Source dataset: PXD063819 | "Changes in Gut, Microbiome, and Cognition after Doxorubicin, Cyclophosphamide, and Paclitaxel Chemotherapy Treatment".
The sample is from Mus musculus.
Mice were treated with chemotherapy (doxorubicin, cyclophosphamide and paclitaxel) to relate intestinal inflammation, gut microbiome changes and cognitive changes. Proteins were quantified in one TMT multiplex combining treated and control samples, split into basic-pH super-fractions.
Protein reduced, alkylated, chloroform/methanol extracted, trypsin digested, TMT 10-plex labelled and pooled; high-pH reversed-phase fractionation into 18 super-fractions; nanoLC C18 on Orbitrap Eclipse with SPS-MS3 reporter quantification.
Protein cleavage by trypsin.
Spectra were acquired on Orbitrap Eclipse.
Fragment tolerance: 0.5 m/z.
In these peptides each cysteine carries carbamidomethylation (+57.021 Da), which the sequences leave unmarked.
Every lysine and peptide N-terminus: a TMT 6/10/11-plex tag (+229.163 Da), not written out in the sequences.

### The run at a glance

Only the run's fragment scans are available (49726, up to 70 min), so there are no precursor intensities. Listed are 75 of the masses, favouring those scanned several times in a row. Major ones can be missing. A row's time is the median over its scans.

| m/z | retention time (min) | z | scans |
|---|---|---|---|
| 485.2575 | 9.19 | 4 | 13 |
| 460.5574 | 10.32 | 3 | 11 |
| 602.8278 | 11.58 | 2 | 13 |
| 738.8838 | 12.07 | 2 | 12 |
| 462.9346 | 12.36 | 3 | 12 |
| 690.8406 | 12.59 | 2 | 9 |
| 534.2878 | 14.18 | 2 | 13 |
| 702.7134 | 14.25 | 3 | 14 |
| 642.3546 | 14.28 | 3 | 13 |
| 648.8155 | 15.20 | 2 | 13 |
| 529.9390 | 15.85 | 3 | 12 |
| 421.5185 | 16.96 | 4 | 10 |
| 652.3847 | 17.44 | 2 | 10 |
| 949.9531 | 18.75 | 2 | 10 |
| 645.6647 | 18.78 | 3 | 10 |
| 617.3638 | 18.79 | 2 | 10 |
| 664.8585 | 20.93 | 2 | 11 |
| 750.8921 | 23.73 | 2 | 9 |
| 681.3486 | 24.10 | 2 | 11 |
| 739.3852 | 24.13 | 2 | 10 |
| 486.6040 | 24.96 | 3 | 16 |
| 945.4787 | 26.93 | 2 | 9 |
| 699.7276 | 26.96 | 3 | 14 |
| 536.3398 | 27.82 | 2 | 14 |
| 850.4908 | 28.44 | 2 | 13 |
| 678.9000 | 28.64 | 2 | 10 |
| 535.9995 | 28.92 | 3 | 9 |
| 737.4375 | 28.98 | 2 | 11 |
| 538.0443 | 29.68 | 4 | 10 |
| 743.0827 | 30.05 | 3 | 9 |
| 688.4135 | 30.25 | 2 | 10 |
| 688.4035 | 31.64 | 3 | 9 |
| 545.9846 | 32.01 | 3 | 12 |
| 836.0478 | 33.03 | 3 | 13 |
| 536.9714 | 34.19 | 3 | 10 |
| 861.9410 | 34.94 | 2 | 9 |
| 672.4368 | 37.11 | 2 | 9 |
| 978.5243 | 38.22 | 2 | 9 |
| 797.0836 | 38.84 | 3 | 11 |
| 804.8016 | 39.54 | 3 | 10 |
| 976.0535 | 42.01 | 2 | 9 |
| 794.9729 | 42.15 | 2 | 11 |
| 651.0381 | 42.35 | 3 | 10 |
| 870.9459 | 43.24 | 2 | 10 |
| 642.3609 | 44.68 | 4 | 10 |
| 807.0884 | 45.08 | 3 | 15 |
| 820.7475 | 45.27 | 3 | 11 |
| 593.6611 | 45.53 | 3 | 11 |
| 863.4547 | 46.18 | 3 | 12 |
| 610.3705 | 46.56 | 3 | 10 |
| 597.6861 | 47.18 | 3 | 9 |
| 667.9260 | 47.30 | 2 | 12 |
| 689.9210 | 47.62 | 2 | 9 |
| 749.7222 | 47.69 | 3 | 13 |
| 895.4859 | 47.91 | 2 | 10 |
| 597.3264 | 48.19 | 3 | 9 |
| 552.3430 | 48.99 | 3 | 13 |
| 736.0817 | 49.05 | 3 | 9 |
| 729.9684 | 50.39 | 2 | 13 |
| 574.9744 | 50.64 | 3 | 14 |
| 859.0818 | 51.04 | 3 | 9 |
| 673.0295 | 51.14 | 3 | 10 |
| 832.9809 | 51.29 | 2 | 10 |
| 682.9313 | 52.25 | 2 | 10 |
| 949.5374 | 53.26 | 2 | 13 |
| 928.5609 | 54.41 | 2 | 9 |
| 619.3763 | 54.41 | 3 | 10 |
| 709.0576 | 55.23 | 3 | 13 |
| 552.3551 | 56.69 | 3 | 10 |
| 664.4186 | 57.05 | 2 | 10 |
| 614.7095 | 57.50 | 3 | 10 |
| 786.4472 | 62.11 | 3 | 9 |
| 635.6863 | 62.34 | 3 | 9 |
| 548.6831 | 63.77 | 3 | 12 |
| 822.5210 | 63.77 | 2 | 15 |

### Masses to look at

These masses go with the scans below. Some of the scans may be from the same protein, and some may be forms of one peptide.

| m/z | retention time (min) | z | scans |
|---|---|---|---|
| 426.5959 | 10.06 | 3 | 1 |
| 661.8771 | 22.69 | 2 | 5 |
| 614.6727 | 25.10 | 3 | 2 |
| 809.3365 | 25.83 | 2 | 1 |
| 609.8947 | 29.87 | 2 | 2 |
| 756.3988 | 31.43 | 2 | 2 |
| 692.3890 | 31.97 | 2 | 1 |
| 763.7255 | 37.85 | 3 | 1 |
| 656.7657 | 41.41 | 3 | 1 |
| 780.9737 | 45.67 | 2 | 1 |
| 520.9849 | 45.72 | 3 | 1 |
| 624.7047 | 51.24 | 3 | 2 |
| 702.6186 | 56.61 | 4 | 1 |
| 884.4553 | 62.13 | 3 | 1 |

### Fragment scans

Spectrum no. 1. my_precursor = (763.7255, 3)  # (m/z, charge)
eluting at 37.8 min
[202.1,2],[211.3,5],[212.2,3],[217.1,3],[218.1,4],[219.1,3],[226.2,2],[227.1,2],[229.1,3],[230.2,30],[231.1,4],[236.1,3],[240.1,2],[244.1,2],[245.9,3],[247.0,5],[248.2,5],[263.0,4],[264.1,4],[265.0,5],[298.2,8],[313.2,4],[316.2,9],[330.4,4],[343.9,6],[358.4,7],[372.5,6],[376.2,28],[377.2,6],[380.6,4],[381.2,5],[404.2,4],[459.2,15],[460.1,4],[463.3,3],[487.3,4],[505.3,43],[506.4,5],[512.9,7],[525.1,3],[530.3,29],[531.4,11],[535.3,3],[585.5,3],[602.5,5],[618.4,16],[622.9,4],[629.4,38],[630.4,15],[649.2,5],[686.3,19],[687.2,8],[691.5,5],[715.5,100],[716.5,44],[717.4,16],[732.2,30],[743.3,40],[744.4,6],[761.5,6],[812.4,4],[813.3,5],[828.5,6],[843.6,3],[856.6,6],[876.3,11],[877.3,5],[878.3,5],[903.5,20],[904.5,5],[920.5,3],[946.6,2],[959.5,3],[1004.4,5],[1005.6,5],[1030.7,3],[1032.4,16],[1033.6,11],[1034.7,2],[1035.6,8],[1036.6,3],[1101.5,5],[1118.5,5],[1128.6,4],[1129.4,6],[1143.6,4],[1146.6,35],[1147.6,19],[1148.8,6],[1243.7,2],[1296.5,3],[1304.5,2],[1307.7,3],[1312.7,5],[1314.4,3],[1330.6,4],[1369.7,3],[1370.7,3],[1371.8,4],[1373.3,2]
Peptide call: NDAVGGCENPSMIPIEK (99%)
Source protein: Peroxisomal succinyl-coenzyme A thioesterase (Acot4, Q8BWN8)
Annotated peaks:
* 230.2 = b2++
* 316.2 = a1
* 376.2 = y1
* 377.2 = y1 13C
* 459.2 = b2
* 460.1 = b2 13C
* 487.3 = y2-H2O
* 505.3 = y2
* 506.4 = y2 13C
* 530.3 = b3
* 531.4 = b3 13C
* 618.4 = y3
* 629.4 = b4 or y9++
* 686.3 = b5
* 687.2 = b5 13C
* 715.5 = y4
* 716.5 = y4 13C
* 743.3 = b6
* 744.4 = b6 13C
* 828.5 = y5
* 903.5 = b7
* 904.5 = b7 13C
* 959.5 = y6
* 1032.4 = b8
* 1143.6 = y8
* 1146.6 = b9
* 1147.6 = b9 13C
* 1330.6 = b11

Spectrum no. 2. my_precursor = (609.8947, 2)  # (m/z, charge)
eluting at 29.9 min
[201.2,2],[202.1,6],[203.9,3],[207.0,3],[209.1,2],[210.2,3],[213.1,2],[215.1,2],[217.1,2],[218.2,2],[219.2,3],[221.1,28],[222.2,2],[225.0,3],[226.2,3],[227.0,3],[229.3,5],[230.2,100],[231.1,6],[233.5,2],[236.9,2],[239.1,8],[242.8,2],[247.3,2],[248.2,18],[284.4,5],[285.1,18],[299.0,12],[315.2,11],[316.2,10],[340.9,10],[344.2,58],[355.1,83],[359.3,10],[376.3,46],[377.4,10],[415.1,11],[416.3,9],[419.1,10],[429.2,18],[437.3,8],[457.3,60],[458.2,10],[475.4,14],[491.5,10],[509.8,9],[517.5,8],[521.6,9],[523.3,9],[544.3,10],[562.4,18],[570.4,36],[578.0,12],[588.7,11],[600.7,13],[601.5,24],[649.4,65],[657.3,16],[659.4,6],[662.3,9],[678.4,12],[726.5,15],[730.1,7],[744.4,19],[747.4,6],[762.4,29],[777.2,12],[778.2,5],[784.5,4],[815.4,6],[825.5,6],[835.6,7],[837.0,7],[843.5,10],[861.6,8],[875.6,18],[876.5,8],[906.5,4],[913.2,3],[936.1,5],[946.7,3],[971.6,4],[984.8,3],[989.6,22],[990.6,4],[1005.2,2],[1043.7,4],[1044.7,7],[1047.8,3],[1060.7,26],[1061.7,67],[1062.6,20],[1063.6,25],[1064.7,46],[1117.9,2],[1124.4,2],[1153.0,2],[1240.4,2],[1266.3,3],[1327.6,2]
Peptide call: NIISSVK (50%); NLISSVK (50%)
These differ only by I and L, which have the same mass.
Source protein: Monocarboxylate transporter 10 (Slc16a10, Q3U9N9) (or a close relative)
Annotated peaks, taking the likeliest candidate:
* 344.2 = b1
* 359.3 = y1-NH3
* 376.3 = y1
* 377.4 = y1 13C
* 429.2 = a2
* 457.3 = b2
* 458.2 = b2 13C
* 475.4 = y2
* 544.3 = y3-H2O
* 562.4 = y3
* 570.4 = b3
* 649.4 = y4
* 657.3 = b4
* 726.5 = b5-H2O
* 744.4 = b5
* 762.4 = y5
* 825.5 = b6-H2O
* 843.5 = b6
* 875.6 = y6
* 876.5 = y6 13C

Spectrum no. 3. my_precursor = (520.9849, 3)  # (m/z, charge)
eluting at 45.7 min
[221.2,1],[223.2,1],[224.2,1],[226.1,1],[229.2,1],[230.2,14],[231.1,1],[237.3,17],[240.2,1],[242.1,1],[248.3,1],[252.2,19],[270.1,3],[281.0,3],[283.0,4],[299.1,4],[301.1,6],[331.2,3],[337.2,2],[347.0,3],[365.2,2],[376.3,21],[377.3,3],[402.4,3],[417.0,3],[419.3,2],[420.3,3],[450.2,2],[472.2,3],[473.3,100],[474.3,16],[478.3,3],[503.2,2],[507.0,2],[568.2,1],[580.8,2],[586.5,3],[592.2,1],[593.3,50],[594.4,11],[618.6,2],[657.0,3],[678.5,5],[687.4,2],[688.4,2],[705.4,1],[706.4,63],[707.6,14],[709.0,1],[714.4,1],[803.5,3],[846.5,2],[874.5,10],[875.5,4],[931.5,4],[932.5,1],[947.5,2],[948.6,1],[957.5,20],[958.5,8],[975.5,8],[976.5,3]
Peptide call: TFDLPATIPK (99%)
Source protein: Intercellular adhesion molecule 1 (Icam1, P13597)
Annotated peaks:
* 237.3 = y2++
* 331.2 = b1
* 376.3 = y1
* 377.3 = y1 13C
* 402.4 = b5++
* 473.3 = y2
* 474.3 = y2 13C
* 478.3 = b2
* 586.5 = y3
* 593.3 = b3 or b9++
* 706.4 = b4
* 707.6 = b4 13C
* 803.5 = b5
* 874.5 = b6
* 875.5 = b6 13C
* 957.5 = b7-H2O
* 958.5 = b7-H2O 13C
* 975.5 = b7
* 976.5 = b7 13C

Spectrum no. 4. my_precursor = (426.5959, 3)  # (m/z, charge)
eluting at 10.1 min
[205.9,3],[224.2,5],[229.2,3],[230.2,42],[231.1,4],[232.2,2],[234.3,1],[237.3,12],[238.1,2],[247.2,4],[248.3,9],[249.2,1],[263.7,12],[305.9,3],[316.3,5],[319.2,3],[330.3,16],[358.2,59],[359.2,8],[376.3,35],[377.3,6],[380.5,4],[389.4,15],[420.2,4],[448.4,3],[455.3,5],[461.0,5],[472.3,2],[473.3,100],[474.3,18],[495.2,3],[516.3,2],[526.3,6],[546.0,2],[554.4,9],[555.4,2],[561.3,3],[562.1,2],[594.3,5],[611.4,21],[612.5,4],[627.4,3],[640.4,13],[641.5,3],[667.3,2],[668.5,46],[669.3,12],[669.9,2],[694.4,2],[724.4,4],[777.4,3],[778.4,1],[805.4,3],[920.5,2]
Peptide call: QPVGGHPK (99%)
Source protein: Intercellular adhesion molecule 1 (Icam1, P13597)
Annotated peaks:
* 237.3 = y2++
* 330.3 = a1
* 358.2 = b1
* 376.3 = y1
* 377.3 = y1 13C
* 455.3 = b2
* 461.0 = y7++
* 473.3 = y2
* 474.3 = y2 13C
* 526.3 = a3
* 554.4 = b3
* 555.4 = b3 13C
* 594.3 = b4-NH3
* 611.4 = b4
* 612.5 = b4 13C
* 640.4 = a5
* 668.5 = b5
* 669.3 = b5 13C
* 724.4 = y5
* 805.4 = b6
* 920.5 = y7

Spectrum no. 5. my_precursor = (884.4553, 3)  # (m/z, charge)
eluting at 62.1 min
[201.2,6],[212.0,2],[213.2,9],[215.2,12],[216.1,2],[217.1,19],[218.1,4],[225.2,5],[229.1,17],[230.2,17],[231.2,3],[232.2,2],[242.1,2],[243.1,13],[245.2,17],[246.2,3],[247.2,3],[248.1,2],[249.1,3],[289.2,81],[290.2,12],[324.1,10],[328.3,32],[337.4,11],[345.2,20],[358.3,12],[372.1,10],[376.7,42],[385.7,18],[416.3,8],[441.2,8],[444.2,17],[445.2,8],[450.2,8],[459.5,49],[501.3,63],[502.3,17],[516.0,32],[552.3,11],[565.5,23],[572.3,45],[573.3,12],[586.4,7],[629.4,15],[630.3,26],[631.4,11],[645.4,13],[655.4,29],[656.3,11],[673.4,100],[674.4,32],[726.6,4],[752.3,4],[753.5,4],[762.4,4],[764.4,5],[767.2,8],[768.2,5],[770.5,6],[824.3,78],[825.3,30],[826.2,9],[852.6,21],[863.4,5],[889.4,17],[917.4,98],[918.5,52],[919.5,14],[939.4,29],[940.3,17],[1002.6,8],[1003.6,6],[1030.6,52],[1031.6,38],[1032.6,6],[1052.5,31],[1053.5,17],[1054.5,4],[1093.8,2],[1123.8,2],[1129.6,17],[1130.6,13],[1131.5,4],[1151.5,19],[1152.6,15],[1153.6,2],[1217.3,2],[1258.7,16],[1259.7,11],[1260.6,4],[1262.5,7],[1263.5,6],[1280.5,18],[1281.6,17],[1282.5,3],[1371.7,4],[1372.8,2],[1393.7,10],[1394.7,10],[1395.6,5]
Peptide call: DVQTPFLVELEVLDGHEPDGGR (99%)
Source protein: Peroxisomal succinyl-coenzyme A thioesterase (Acot4, Q8BWN8)
Annotated peaks:
* 232.2 = y2
* 289.2 = y3
* 337.4 = b4++
* 345.2 = b1
* 416.3 = a2
* 444.2 = b2
* 459.5 = b6++ or y13-H2O+++
* 501.3 = y5
* 502.3 = y5 13C
* 516.0 = b7++
* 565.5 = b8++
* 572.3 = b3
* 573.3 = b3 13C
* 630.3 = y6
* 631.4 = y6 13C
* 645.4 = a4
* 655.4 = b4-H2O
* 656.3 = b4-H2O 13C
* 673.4 = b4
* 674.4 = b4 13C
* 752.3 = b5-H2O
* 767.2 = y7
* 768.2 = y7 13C
* 770.5 = b5
* 824.3 = y8
* 825.3 = y8 13C
* 917.4 = b6
* 918.5 = b6 13C
* 939.4 = y9
* 940.3 = y9 13C
* 1002.6 = a7 or b16-H2O++
* 1030.6 = b7
* 1031.6 = b7 13C
* 1052.5 = y10
* 1053.5 = y10 13C
* 1129.6 = b8
* 1130.6 = b8 13C
* 1151.5 = y11
* 1152.6 = y11 13C
* 1258.7 = b9
* 1259.7 = b9 13C
* 1262.5 = y12-H2O
* 1280.5 = y12
* 1281.6 = y12 13C
* 1371.7 = b10
* 1372.8 = b10 13C
* 1393.7 = y13
* 1394.7 = y13 13C

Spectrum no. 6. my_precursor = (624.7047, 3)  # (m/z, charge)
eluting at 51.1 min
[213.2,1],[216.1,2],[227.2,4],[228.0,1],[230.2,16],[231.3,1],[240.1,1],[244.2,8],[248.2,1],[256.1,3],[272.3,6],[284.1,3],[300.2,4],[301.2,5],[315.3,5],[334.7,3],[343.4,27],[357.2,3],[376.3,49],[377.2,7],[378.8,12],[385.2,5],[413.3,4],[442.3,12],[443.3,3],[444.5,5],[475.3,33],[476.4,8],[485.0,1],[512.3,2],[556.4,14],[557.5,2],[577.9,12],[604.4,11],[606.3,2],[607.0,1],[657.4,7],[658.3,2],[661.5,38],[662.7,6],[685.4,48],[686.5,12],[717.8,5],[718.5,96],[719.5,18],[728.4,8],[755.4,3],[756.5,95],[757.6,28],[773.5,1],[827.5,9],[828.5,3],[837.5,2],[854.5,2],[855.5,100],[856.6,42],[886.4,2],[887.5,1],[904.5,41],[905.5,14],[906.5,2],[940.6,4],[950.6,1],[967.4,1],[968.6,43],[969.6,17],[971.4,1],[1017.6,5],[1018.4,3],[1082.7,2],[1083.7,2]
Peptide call: IVNEAVIWGGEVK (99%)
Source protein: Peroxisomal succinyl-coenzyme A thioesterase (Acot4, Q8BWN8)
Annotated peaks:
* 315.3 = a1
* 343.4 = b1
* 376.3 = y1
* 377.2 = y1 13C
* 378.8 = b5++
* 442.3 = b2
* 443.3 = b2 13C
* 475.3 = y2
* 476.4 = y2 13C
* 556.4 = b3
* 557.5 = b3 13C
* 577.9 = b8++
* 604.4 = y3
* 606.3 = b9++
* 657.4 = a4
* 661.5 = y4
* 685.4 = b4
* 686.5 = b4 13C
* 718.5 = y5
* 719.5 = y5 13C
* 728.4 = a5
* 756.5 = b5
* 757.6 = b5 13C
* 855.5 = b6
* 856.6 = b6 13C
* 904.5 = y6
* 905.5 = y6 13C
* 968.6 = b7
* 969.6 = b7 13C
* 1017.6 = y7
* 1018.4 = y7 13C

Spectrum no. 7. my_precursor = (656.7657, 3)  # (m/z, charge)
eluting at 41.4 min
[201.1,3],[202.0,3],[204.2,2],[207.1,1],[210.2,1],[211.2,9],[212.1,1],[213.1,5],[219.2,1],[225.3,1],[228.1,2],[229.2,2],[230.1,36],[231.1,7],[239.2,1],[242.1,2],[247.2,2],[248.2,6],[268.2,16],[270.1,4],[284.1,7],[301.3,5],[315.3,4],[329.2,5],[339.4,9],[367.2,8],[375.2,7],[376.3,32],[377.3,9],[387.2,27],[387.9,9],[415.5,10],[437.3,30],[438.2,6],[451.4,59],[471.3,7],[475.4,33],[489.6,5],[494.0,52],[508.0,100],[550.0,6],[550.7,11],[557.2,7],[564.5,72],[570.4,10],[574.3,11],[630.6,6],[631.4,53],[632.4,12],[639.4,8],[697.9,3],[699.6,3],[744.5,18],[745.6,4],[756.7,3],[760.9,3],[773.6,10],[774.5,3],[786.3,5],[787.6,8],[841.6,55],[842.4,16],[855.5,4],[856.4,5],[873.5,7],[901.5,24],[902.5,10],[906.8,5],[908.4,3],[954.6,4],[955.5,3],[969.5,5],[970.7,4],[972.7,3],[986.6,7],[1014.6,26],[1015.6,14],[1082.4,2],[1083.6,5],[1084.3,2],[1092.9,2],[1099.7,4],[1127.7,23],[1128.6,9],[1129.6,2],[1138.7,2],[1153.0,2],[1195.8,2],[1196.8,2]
Peptide call: KADGALLPIGVVK (99%)
Source protein: Intercellular adhesion molecule 1 (Icam1, P13597)
Annotated peaks:
* 376.3 = y1
* 377.3 = y1 13C
* 387.2 = b3++
* 451.4 = b5++
* 475.4 = y2
* 508.0 = b6++
* 564.5 = b7++
* 570.4 = y9++
* 574.3 = y3
* 631.4 = y4
* 632.4 = y4 13C
* 697.9 = b10++
* 744.5 = y5
* 745.6 = y5 13C
* 773.6 = b3
* 774.5 = b3 13C
* 841.6 = y6
* 842.4 = y6 13C
* 873.5 = a5
* 901.5 = b5
* 902.5 = b5 13C
* 954.6 = y7
* 955.5 = y7 13C
* 1014.6 = b6
* 1015.6 = b6 13C
* 1127.7 = b7
* 1128.6 = b7 13C
* 1138.7 = y9
* 1195.8 = y10
* 1196.8 = y10 13C

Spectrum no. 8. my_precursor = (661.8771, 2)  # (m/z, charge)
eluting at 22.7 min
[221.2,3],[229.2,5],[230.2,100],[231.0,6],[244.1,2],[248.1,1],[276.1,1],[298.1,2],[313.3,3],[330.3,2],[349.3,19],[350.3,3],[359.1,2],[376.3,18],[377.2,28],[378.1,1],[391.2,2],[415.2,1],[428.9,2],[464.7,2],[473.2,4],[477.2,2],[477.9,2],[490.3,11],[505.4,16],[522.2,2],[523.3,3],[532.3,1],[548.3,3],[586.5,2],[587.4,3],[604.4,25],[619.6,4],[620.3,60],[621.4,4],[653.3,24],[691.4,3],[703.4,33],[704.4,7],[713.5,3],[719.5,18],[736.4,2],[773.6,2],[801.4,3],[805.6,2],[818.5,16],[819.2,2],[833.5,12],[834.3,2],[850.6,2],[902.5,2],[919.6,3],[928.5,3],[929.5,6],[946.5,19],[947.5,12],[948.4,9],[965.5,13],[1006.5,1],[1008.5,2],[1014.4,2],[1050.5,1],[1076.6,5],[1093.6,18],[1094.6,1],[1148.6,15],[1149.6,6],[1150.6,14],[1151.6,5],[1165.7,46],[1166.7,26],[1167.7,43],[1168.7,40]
Peptide call: FQDVNNK (99%)
Source protein: Monocarboxylate transporter 10 (Slc16a10, Q3U9N9)
Annotated peaks:
* 349.3 = a1
* 376.3 = y1
* 377.2 = b1
* 378.1 = b1 13C
* 473.2 = y2-NH3
* 477.2 = a2
* 490.3 = y2
* 505.4 = b2
* 587.4 = y3-NH3
* 604.4 = y3
* 620.3 = b3
* 621.4 = b3 13C
* 691.4 = a4
* 703.4 = y4
* 704.4 = y4 13C
* 719.5 = b4
* 801.4 = y5-NH3
* 818.5 = y5
* 833.5 = b5
* 834.3 = b5 13C
* 919.6 = a6
* 928.5 = y6-H2O
* 946.5 = y6
* 947.5 = b6
* 948.4 = b6 13C

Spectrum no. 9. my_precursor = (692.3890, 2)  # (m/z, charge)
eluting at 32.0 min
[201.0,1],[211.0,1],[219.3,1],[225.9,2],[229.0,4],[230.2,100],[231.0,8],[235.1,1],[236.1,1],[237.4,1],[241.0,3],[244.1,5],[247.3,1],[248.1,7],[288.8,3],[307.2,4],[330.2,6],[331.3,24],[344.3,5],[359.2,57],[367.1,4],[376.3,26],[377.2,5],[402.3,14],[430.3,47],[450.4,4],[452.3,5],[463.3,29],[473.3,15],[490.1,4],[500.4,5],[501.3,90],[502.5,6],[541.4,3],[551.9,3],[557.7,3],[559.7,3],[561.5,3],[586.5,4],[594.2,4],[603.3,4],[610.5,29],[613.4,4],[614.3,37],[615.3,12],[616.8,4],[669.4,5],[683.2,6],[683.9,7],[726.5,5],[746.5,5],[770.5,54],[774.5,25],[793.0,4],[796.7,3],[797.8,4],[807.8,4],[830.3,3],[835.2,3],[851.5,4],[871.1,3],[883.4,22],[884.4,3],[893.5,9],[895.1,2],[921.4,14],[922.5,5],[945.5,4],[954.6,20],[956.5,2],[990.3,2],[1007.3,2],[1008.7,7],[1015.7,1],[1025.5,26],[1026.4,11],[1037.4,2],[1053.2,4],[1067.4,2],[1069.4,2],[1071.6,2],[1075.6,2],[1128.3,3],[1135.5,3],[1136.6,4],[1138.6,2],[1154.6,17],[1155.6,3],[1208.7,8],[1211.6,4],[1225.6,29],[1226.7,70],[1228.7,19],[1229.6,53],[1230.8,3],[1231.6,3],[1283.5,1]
Peptide call: EAAICFSK (99%)
Source protein: Phospholipase A2 (Pla2g1b, Q9Z0Y2)
Annotated peaks:
* 331.3 = a1
* 359.2 = b1
* 376.3 = y1
* 377.2 = y1 13C
* 402.3 = a2
* 430.3 = b2
* 463.3 = y2
* 473.3 = a3
* 501.3 = b3
* 502.5 = b3 13C
* 610.5 = y3
* 614.3 = b4
* 615.3 = b4 13C
* 746.5 = a5
* 770.5 = y4
* 774.5 = b5
* 883.4 = y5
* 884.4 = y5 13C
* 893.5 = a6
* 921.4 = b6
* 922.5 = b6 13C
* 954.6 = y6
* 1025.5 = y7
* 1026.4 = y7 13C

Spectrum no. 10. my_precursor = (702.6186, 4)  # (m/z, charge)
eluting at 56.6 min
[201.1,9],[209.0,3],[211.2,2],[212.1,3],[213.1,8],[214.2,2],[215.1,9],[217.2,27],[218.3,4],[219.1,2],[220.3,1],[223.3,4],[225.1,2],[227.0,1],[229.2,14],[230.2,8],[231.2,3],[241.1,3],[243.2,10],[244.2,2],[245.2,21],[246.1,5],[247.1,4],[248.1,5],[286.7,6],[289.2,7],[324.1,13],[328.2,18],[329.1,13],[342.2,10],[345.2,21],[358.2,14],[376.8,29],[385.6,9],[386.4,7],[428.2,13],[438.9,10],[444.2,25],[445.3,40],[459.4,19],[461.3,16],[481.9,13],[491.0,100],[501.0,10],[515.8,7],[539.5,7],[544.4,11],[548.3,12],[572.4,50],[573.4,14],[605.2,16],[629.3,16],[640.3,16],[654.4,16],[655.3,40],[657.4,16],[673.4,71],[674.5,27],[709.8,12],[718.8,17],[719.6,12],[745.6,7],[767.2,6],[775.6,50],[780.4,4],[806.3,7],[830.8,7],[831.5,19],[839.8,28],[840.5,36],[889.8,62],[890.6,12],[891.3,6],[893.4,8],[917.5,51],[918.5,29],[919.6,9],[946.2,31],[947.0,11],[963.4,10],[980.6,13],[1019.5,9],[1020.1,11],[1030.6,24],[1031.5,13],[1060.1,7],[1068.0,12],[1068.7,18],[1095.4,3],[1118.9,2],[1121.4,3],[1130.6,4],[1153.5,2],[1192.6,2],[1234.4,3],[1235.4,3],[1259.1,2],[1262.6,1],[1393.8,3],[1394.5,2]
Compared with scan 5, this peptide measures about 156.10 Da heavier. Shared peaks include that scan's b1, b2, b3, b4, b6 and b7. Moved by the same mass: that scan's y3 to 445.3 (y4 here), y5 to 657.4 (y6 here), y8 to 980.6 (y9 here), y9 to 1095.4 (y10 here).
Peptide call: DVQTPFLVELEVLDGHEPDGGRR (99%)
Source protein: Peroxisomal succinyl-coenzyme A thioesterase (Acot4, Q8BWN8)
Annotated peaks:
* 223.3 = y4++
* 345.2 = b1
* 444.2 = b2
* 445.3 = y4
* 459.4 = b6++
* 491.0 = y9++
* 544.4 = a3
* 548.3 = y10++
* 572.4 = b3
* 573.4 = b3 13C
* 605.2 = y11++
* 640.3 = y6-NH3
* 654.4 = y12++
* 655.3 = b4-H2O
* 657.4 = y6
* 673.4 = b4
* 674.5 = b4 13C
* 709.8 = y13-H2O++
* 718.8 = y13++
* 775.6 = y14++
* 839.8 = y15++
* 889.8 = y16++
* 917.5 = b6
* 918.5 = b6 13C
* 946.2 = y17++
* 980.6 = y9
* 1019.5 = y18++
* 1030.6 = b7
* 1031.5 = b7 13C
* 1068.0 = y19++
* 1095.4 = y10

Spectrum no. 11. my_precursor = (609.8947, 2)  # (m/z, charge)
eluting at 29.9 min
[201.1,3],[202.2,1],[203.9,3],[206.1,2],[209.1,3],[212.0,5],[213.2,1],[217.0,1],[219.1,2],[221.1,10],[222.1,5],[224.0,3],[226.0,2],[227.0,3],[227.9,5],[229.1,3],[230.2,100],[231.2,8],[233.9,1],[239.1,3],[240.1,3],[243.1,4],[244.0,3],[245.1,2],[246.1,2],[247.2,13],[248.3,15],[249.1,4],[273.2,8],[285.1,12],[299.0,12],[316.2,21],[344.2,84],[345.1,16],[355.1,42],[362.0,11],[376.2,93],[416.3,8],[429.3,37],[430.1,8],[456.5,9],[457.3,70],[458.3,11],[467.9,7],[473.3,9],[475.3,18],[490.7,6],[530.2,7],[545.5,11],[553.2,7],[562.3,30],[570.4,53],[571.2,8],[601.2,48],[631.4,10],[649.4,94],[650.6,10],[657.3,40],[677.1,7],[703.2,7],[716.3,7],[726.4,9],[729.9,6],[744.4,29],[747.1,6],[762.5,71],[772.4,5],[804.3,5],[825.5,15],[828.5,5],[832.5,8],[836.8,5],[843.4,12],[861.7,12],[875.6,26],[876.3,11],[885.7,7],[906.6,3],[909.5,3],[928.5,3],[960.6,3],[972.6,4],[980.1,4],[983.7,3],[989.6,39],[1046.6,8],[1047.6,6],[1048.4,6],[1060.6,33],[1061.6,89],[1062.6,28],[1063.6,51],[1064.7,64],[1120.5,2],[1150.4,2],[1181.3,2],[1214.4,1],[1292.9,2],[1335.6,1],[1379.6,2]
Peptide call: NIISSVK (50%); NLISSVK (50%)
These differ only by I and L, which have the same mass.
Source protein: Monocarboxylate transporter 10 (Slc16a10, Q3U9N9) (or a close relative)
Annotated peaks, taking the likeliest candidate:
* 316.2 = a1
* 344.2 = b1
* 376.2 = y1
* 429.3 = a2
* 457.3 = b2
* 475.3 = y2
* 562.3 = y3
* 570.4 = b3
* 601.2 = precursor-H2O++
* 631.4 = y4-H2O
* 649.4 = y4
* 650.6 = y4 13C
* 657.3 = b4
* 726.4 = b5-H2O
* 744.4 = b5
* 762.5 = y5
* 825.5 = b6-H2O
* 843.4 = b6
* 875.6 = y6

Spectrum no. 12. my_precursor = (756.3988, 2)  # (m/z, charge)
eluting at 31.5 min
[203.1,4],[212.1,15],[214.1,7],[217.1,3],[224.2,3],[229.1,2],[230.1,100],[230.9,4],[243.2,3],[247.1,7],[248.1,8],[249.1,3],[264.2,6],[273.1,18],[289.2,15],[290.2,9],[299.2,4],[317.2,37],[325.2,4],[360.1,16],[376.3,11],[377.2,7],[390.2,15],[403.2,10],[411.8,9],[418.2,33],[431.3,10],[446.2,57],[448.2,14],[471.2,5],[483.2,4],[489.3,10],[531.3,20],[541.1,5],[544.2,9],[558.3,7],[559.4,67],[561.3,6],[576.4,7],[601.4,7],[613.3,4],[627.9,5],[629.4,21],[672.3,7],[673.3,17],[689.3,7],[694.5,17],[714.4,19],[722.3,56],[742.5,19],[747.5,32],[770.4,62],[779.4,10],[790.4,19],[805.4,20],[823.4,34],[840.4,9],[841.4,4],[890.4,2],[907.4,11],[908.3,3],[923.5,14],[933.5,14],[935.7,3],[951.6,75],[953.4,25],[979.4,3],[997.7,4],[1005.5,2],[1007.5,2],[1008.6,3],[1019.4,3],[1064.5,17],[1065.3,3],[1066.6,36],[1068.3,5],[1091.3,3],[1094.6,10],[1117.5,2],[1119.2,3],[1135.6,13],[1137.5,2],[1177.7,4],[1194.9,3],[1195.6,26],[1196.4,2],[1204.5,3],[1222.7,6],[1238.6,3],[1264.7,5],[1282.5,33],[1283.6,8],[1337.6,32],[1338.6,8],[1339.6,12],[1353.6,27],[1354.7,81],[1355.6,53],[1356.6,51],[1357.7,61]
Peptide call: SELYTQIASDR (99%)
Source protein: Peroxisomal succinyl-coenzyme A thioesterase (Acot4, Q8BWN8)
Annotated peaks:
* 273.1 = y2-NH3
* 289.2 = a1
* 290.2 = y2
* 317.2 = b1
* 360.1 = y3-NH3
* 377.2 = y3
* 418.2 = a2
* 446.2 = b2
* 448.2 = y4
* 531.3 = a3
* 544.2 = y5-NH3
* 559.4 = b3
* 561.3 = y5
* 672.3 = y6-NH3
* 689.3 = y6
* 694.5 = a4
* 722.3 = b4
* 747.5 = precursor-H2O++
* 790.4 = y7
* 805.4 = b5-H2O
* 823.4 = b5
* 923.5 = a6
* 933.5 = b6-H2O
* 951.6 = b6
* 953.4 = y8
* 1064.5 = b7
* 1066.6 = y9
* 1135.6 = b8
* 1177.7 = y10-H2O
* 1195.6 = y10
* 1222.7 = b9
* 1337.6 = b10
* 1338.6 = b10 13C

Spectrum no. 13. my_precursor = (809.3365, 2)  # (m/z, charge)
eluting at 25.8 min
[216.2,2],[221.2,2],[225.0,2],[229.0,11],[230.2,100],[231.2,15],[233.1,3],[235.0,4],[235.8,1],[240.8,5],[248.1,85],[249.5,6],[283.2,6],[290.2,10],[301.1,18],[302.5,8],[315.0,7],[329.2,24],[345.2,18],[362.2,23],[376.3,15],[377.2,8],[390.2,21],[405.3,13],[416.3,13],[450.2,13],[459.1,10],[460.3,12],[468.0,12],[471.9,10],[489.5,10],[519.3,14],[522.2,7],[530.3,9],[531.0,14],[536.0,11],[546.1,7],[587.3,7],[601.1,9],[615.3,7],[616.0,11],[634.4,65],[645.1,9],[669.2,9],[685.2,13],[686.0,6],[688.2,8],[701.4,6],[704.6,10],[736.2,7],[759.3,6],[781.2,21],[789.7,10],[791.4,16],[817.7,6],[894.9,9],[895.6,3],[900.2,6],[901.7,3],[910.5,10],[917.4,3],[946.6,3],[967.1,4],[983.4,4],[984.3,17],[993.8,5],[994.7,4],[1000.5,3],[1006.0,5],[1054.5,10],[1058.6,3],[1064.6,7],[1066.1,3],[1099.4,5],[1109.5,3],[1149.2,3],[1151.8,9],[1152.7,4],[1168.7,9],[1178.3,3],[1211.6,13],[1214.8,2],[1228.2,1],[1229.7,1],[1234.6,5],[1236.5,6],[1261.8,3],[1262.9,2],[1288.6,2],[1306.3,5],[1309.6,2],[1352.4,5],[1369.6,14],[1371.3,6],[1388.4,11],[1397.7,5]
Peptide call: CEDFICNCDR (99%)
Source protein: Phospholipase A2 (Pla2g1b, Q9Z0Y2)
Annotated peaks:
* 290.2 = y2
* 362.2 = a1
* 390.2 = b1
* 450.2 = y3
* 519.3 = b2
* 616.0 = b3-H2O
* 634.4 = b3
* 781.2 = b4
* 984.3 = y7
* 1054.5 = b6
* 1099.4 = y8
* 1168.7 = b7

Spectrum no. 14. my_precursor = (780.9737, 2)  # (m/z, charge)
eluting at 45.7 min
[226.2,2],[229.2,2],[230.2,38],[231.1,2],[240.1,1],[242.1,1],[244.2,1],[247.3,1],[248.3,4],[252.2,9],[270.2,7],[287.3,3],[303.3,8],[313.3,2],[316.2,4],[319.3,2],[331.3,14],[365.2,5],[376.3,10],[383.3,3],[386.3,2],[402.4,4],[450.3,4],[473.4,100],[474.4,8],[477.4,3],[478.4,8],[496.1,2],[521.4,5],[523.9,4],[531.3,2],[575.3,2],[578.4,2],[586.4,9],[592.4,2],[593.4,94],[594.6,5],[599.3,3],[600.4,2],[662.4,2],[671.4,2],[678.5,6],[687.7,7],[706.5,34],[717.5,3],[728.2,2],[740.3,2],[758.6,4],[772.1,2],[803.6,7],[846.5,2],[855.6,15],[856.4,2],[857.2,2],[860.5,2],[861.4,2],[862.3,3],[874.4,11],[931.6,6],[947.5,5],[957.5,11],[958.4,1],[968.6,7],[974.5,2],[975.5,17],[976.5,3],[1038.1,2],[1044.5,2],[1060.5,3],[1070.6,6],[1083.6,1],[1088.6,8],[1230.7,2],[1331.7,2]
The same neutral mass as scan 3, at another charge and at about the same time. The peaks in common include scan 3's b2, b4, b5, b6, b7, y1, y2 and y3.
Peptide call: TFDLPATIPK (99%)
Source protein: Intercellular adhesion molecule 1 (Icam1, P13597)
Annotated peaks:
* 303.3 = a1
* 331.3 = b1
* 376.3 = y1
* 450.3 = a2
* 473.4 = y2
* 474.4 = y2 13C
* 478.4 = b2
* 575.3 = b3-H2O
* 586.4 = y3
* 593.4 = b3
* 678.5 = a4
* 687.7 = y4
* 706.5 = b4
* 758.6 = y5
* 772.1 = precursor-H2O++
* 803.6 = b5
* 846.5 = a6
* 855.6 = y6
* 874.4 = b6
* 957.5 = b7-H2O
* 958.4 = b7-H2O 13C
* 968.6 = y7
* 975.5 = b7
* 976.5 = b7 13C
* 1070.6 = b8-H2O
* 1088.6 = b8

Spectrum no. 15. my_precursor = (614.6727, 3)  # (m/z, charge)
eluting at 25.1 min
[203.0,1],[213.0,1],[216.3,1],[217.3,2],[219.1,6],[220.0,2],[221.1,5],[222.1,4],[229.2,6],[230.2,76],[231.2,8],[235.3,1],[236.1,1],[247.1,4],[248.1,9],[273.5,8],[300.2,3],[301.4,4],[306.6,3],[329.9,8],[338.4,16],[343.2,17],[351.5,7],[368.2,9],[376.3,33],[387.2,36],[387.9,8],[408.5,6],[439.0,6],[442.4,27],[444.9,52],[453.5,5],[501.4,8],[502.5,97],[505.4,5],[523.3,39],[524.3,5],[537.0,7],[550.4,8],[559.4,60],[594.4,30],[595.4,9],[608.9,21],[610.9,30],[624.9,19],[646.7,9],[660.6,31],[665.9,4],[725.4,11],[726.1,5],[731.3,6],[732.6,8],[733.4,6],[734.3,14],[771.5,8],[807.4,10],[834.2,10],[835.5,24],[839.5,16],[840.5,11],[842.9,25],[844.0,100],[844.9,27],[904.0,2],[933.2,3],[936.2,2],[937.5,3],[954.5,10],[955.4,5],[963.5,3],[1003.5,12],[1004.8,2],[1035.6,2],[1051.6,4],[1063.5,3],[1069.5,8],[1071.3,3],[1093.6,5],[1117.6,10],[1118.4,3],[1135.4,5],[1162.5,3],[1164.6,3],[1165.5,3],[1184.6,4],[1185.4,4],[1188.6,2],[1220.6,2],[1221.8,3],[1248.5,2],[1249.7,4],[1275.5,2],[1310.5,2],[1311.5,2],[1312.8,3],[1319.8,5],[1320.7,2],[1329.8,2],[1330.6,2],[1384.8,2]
Peptide call: AKDDDNMAFK (99%)
Source protein: Monocarboxylate transporter 10 (Slc16a10, Q3U9N9)
Annotated peaks:
* 329.9 = b2++
* 376.3 = y1
* 387.2 = b3++
* 444.9 = b4++
* 502.5 = b5++
* 505.4 = y2-H2O
* 523.3 = y2
* 524.3 = y2 13C
* 550.4 = b6-H2O++
* 559.4 = b6++
* 594.4 = y3
* 595.4 = y3 13C
* 608.9 = precursor-H2O+++
* 624.9 = b7++
* 660.6 = b8++
* 725.4 = y4
* 734.3 = b9++
* 771.5 = y9++
* 839.5 = y5
* 954.5 = y6
* 955.4 = y6 13C
* 1003.5 = b5
* 1069.5 = y7
* 1117.6 = b6
* 1184.6 = y8
* 1248.5 = b7
* 1319.8 = b8
* 1320.7 = b8 13C

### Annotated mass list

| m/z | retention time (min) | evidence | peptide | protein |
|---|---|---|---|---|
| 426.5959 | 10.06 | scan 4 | QPVGGHPK | Icam1 |
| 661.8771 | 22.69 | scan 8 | FQDVNNK | Slc16a10 |
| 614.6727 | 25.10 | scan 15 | AKDDDNMAFK | Slc16a10 |
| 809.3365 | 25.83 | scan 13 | CEDFICNCDR | Pla2g1b |
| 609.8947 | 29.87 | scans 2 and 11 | NIISSVK (I or L uncertain) | Slc16a10 (or a close relative) |
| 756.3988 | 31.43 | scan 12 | SELYTQIASDR | Acot4 |
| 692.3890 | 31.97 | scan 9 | EAAICFSK | Pla2g1b |
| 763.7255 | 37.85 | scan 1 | NDAVGGCENPSMIPIEK | Acot4 |
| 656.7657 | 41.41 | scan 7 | KADGALLPIGVVK | Icam1 |
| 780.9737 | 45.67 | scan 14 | TFDLPATIPK | Icam1 |
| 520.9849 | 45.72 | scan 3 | TFDLPATIPK | Icam1 |
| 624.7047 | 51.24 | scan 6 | IVNEAVIWGGEVK | Acot4 |
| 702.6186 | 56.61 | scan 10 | DVQTPFLVELEVLDGHEPDGGRR | Acot4 |
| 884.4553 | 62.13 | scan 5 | DVQTPFLVELEVLDGHEPDGGR | Acot4 |

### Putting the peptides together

- Scans 1, 5, 6, 10 and 12: 5 peptides of Peroxisomal succinyl-coenzyme A thioesterase (Acot4, Q8BWN8). These scans cover residues 97-119, 297-313, 331-341 and 377-389 of its 421 residues.
- Scans 2, 8, 11 and 15: 3 peptides of Monocarboxylate transporter 10 (Slc16a10, Q3U9N9). These scans cover residues 101-110, 220-226 and 319-325 of its 512 residues. 1 of the peptides could also come from a close relative.
- Scans 3, 4, 7 and 14: 3 peptides of Intercellular adhesion molecule 1 (Icam1, P13597). These scans cover residues 159-166, 213-222 and 437-449 of its 537 residues.
- Scans 9 and 13: 2 peptides of Phospholipase A2 (Pla2g1b, Q9Z0Y2). These scans cover residues 113-130 of its 146 residues.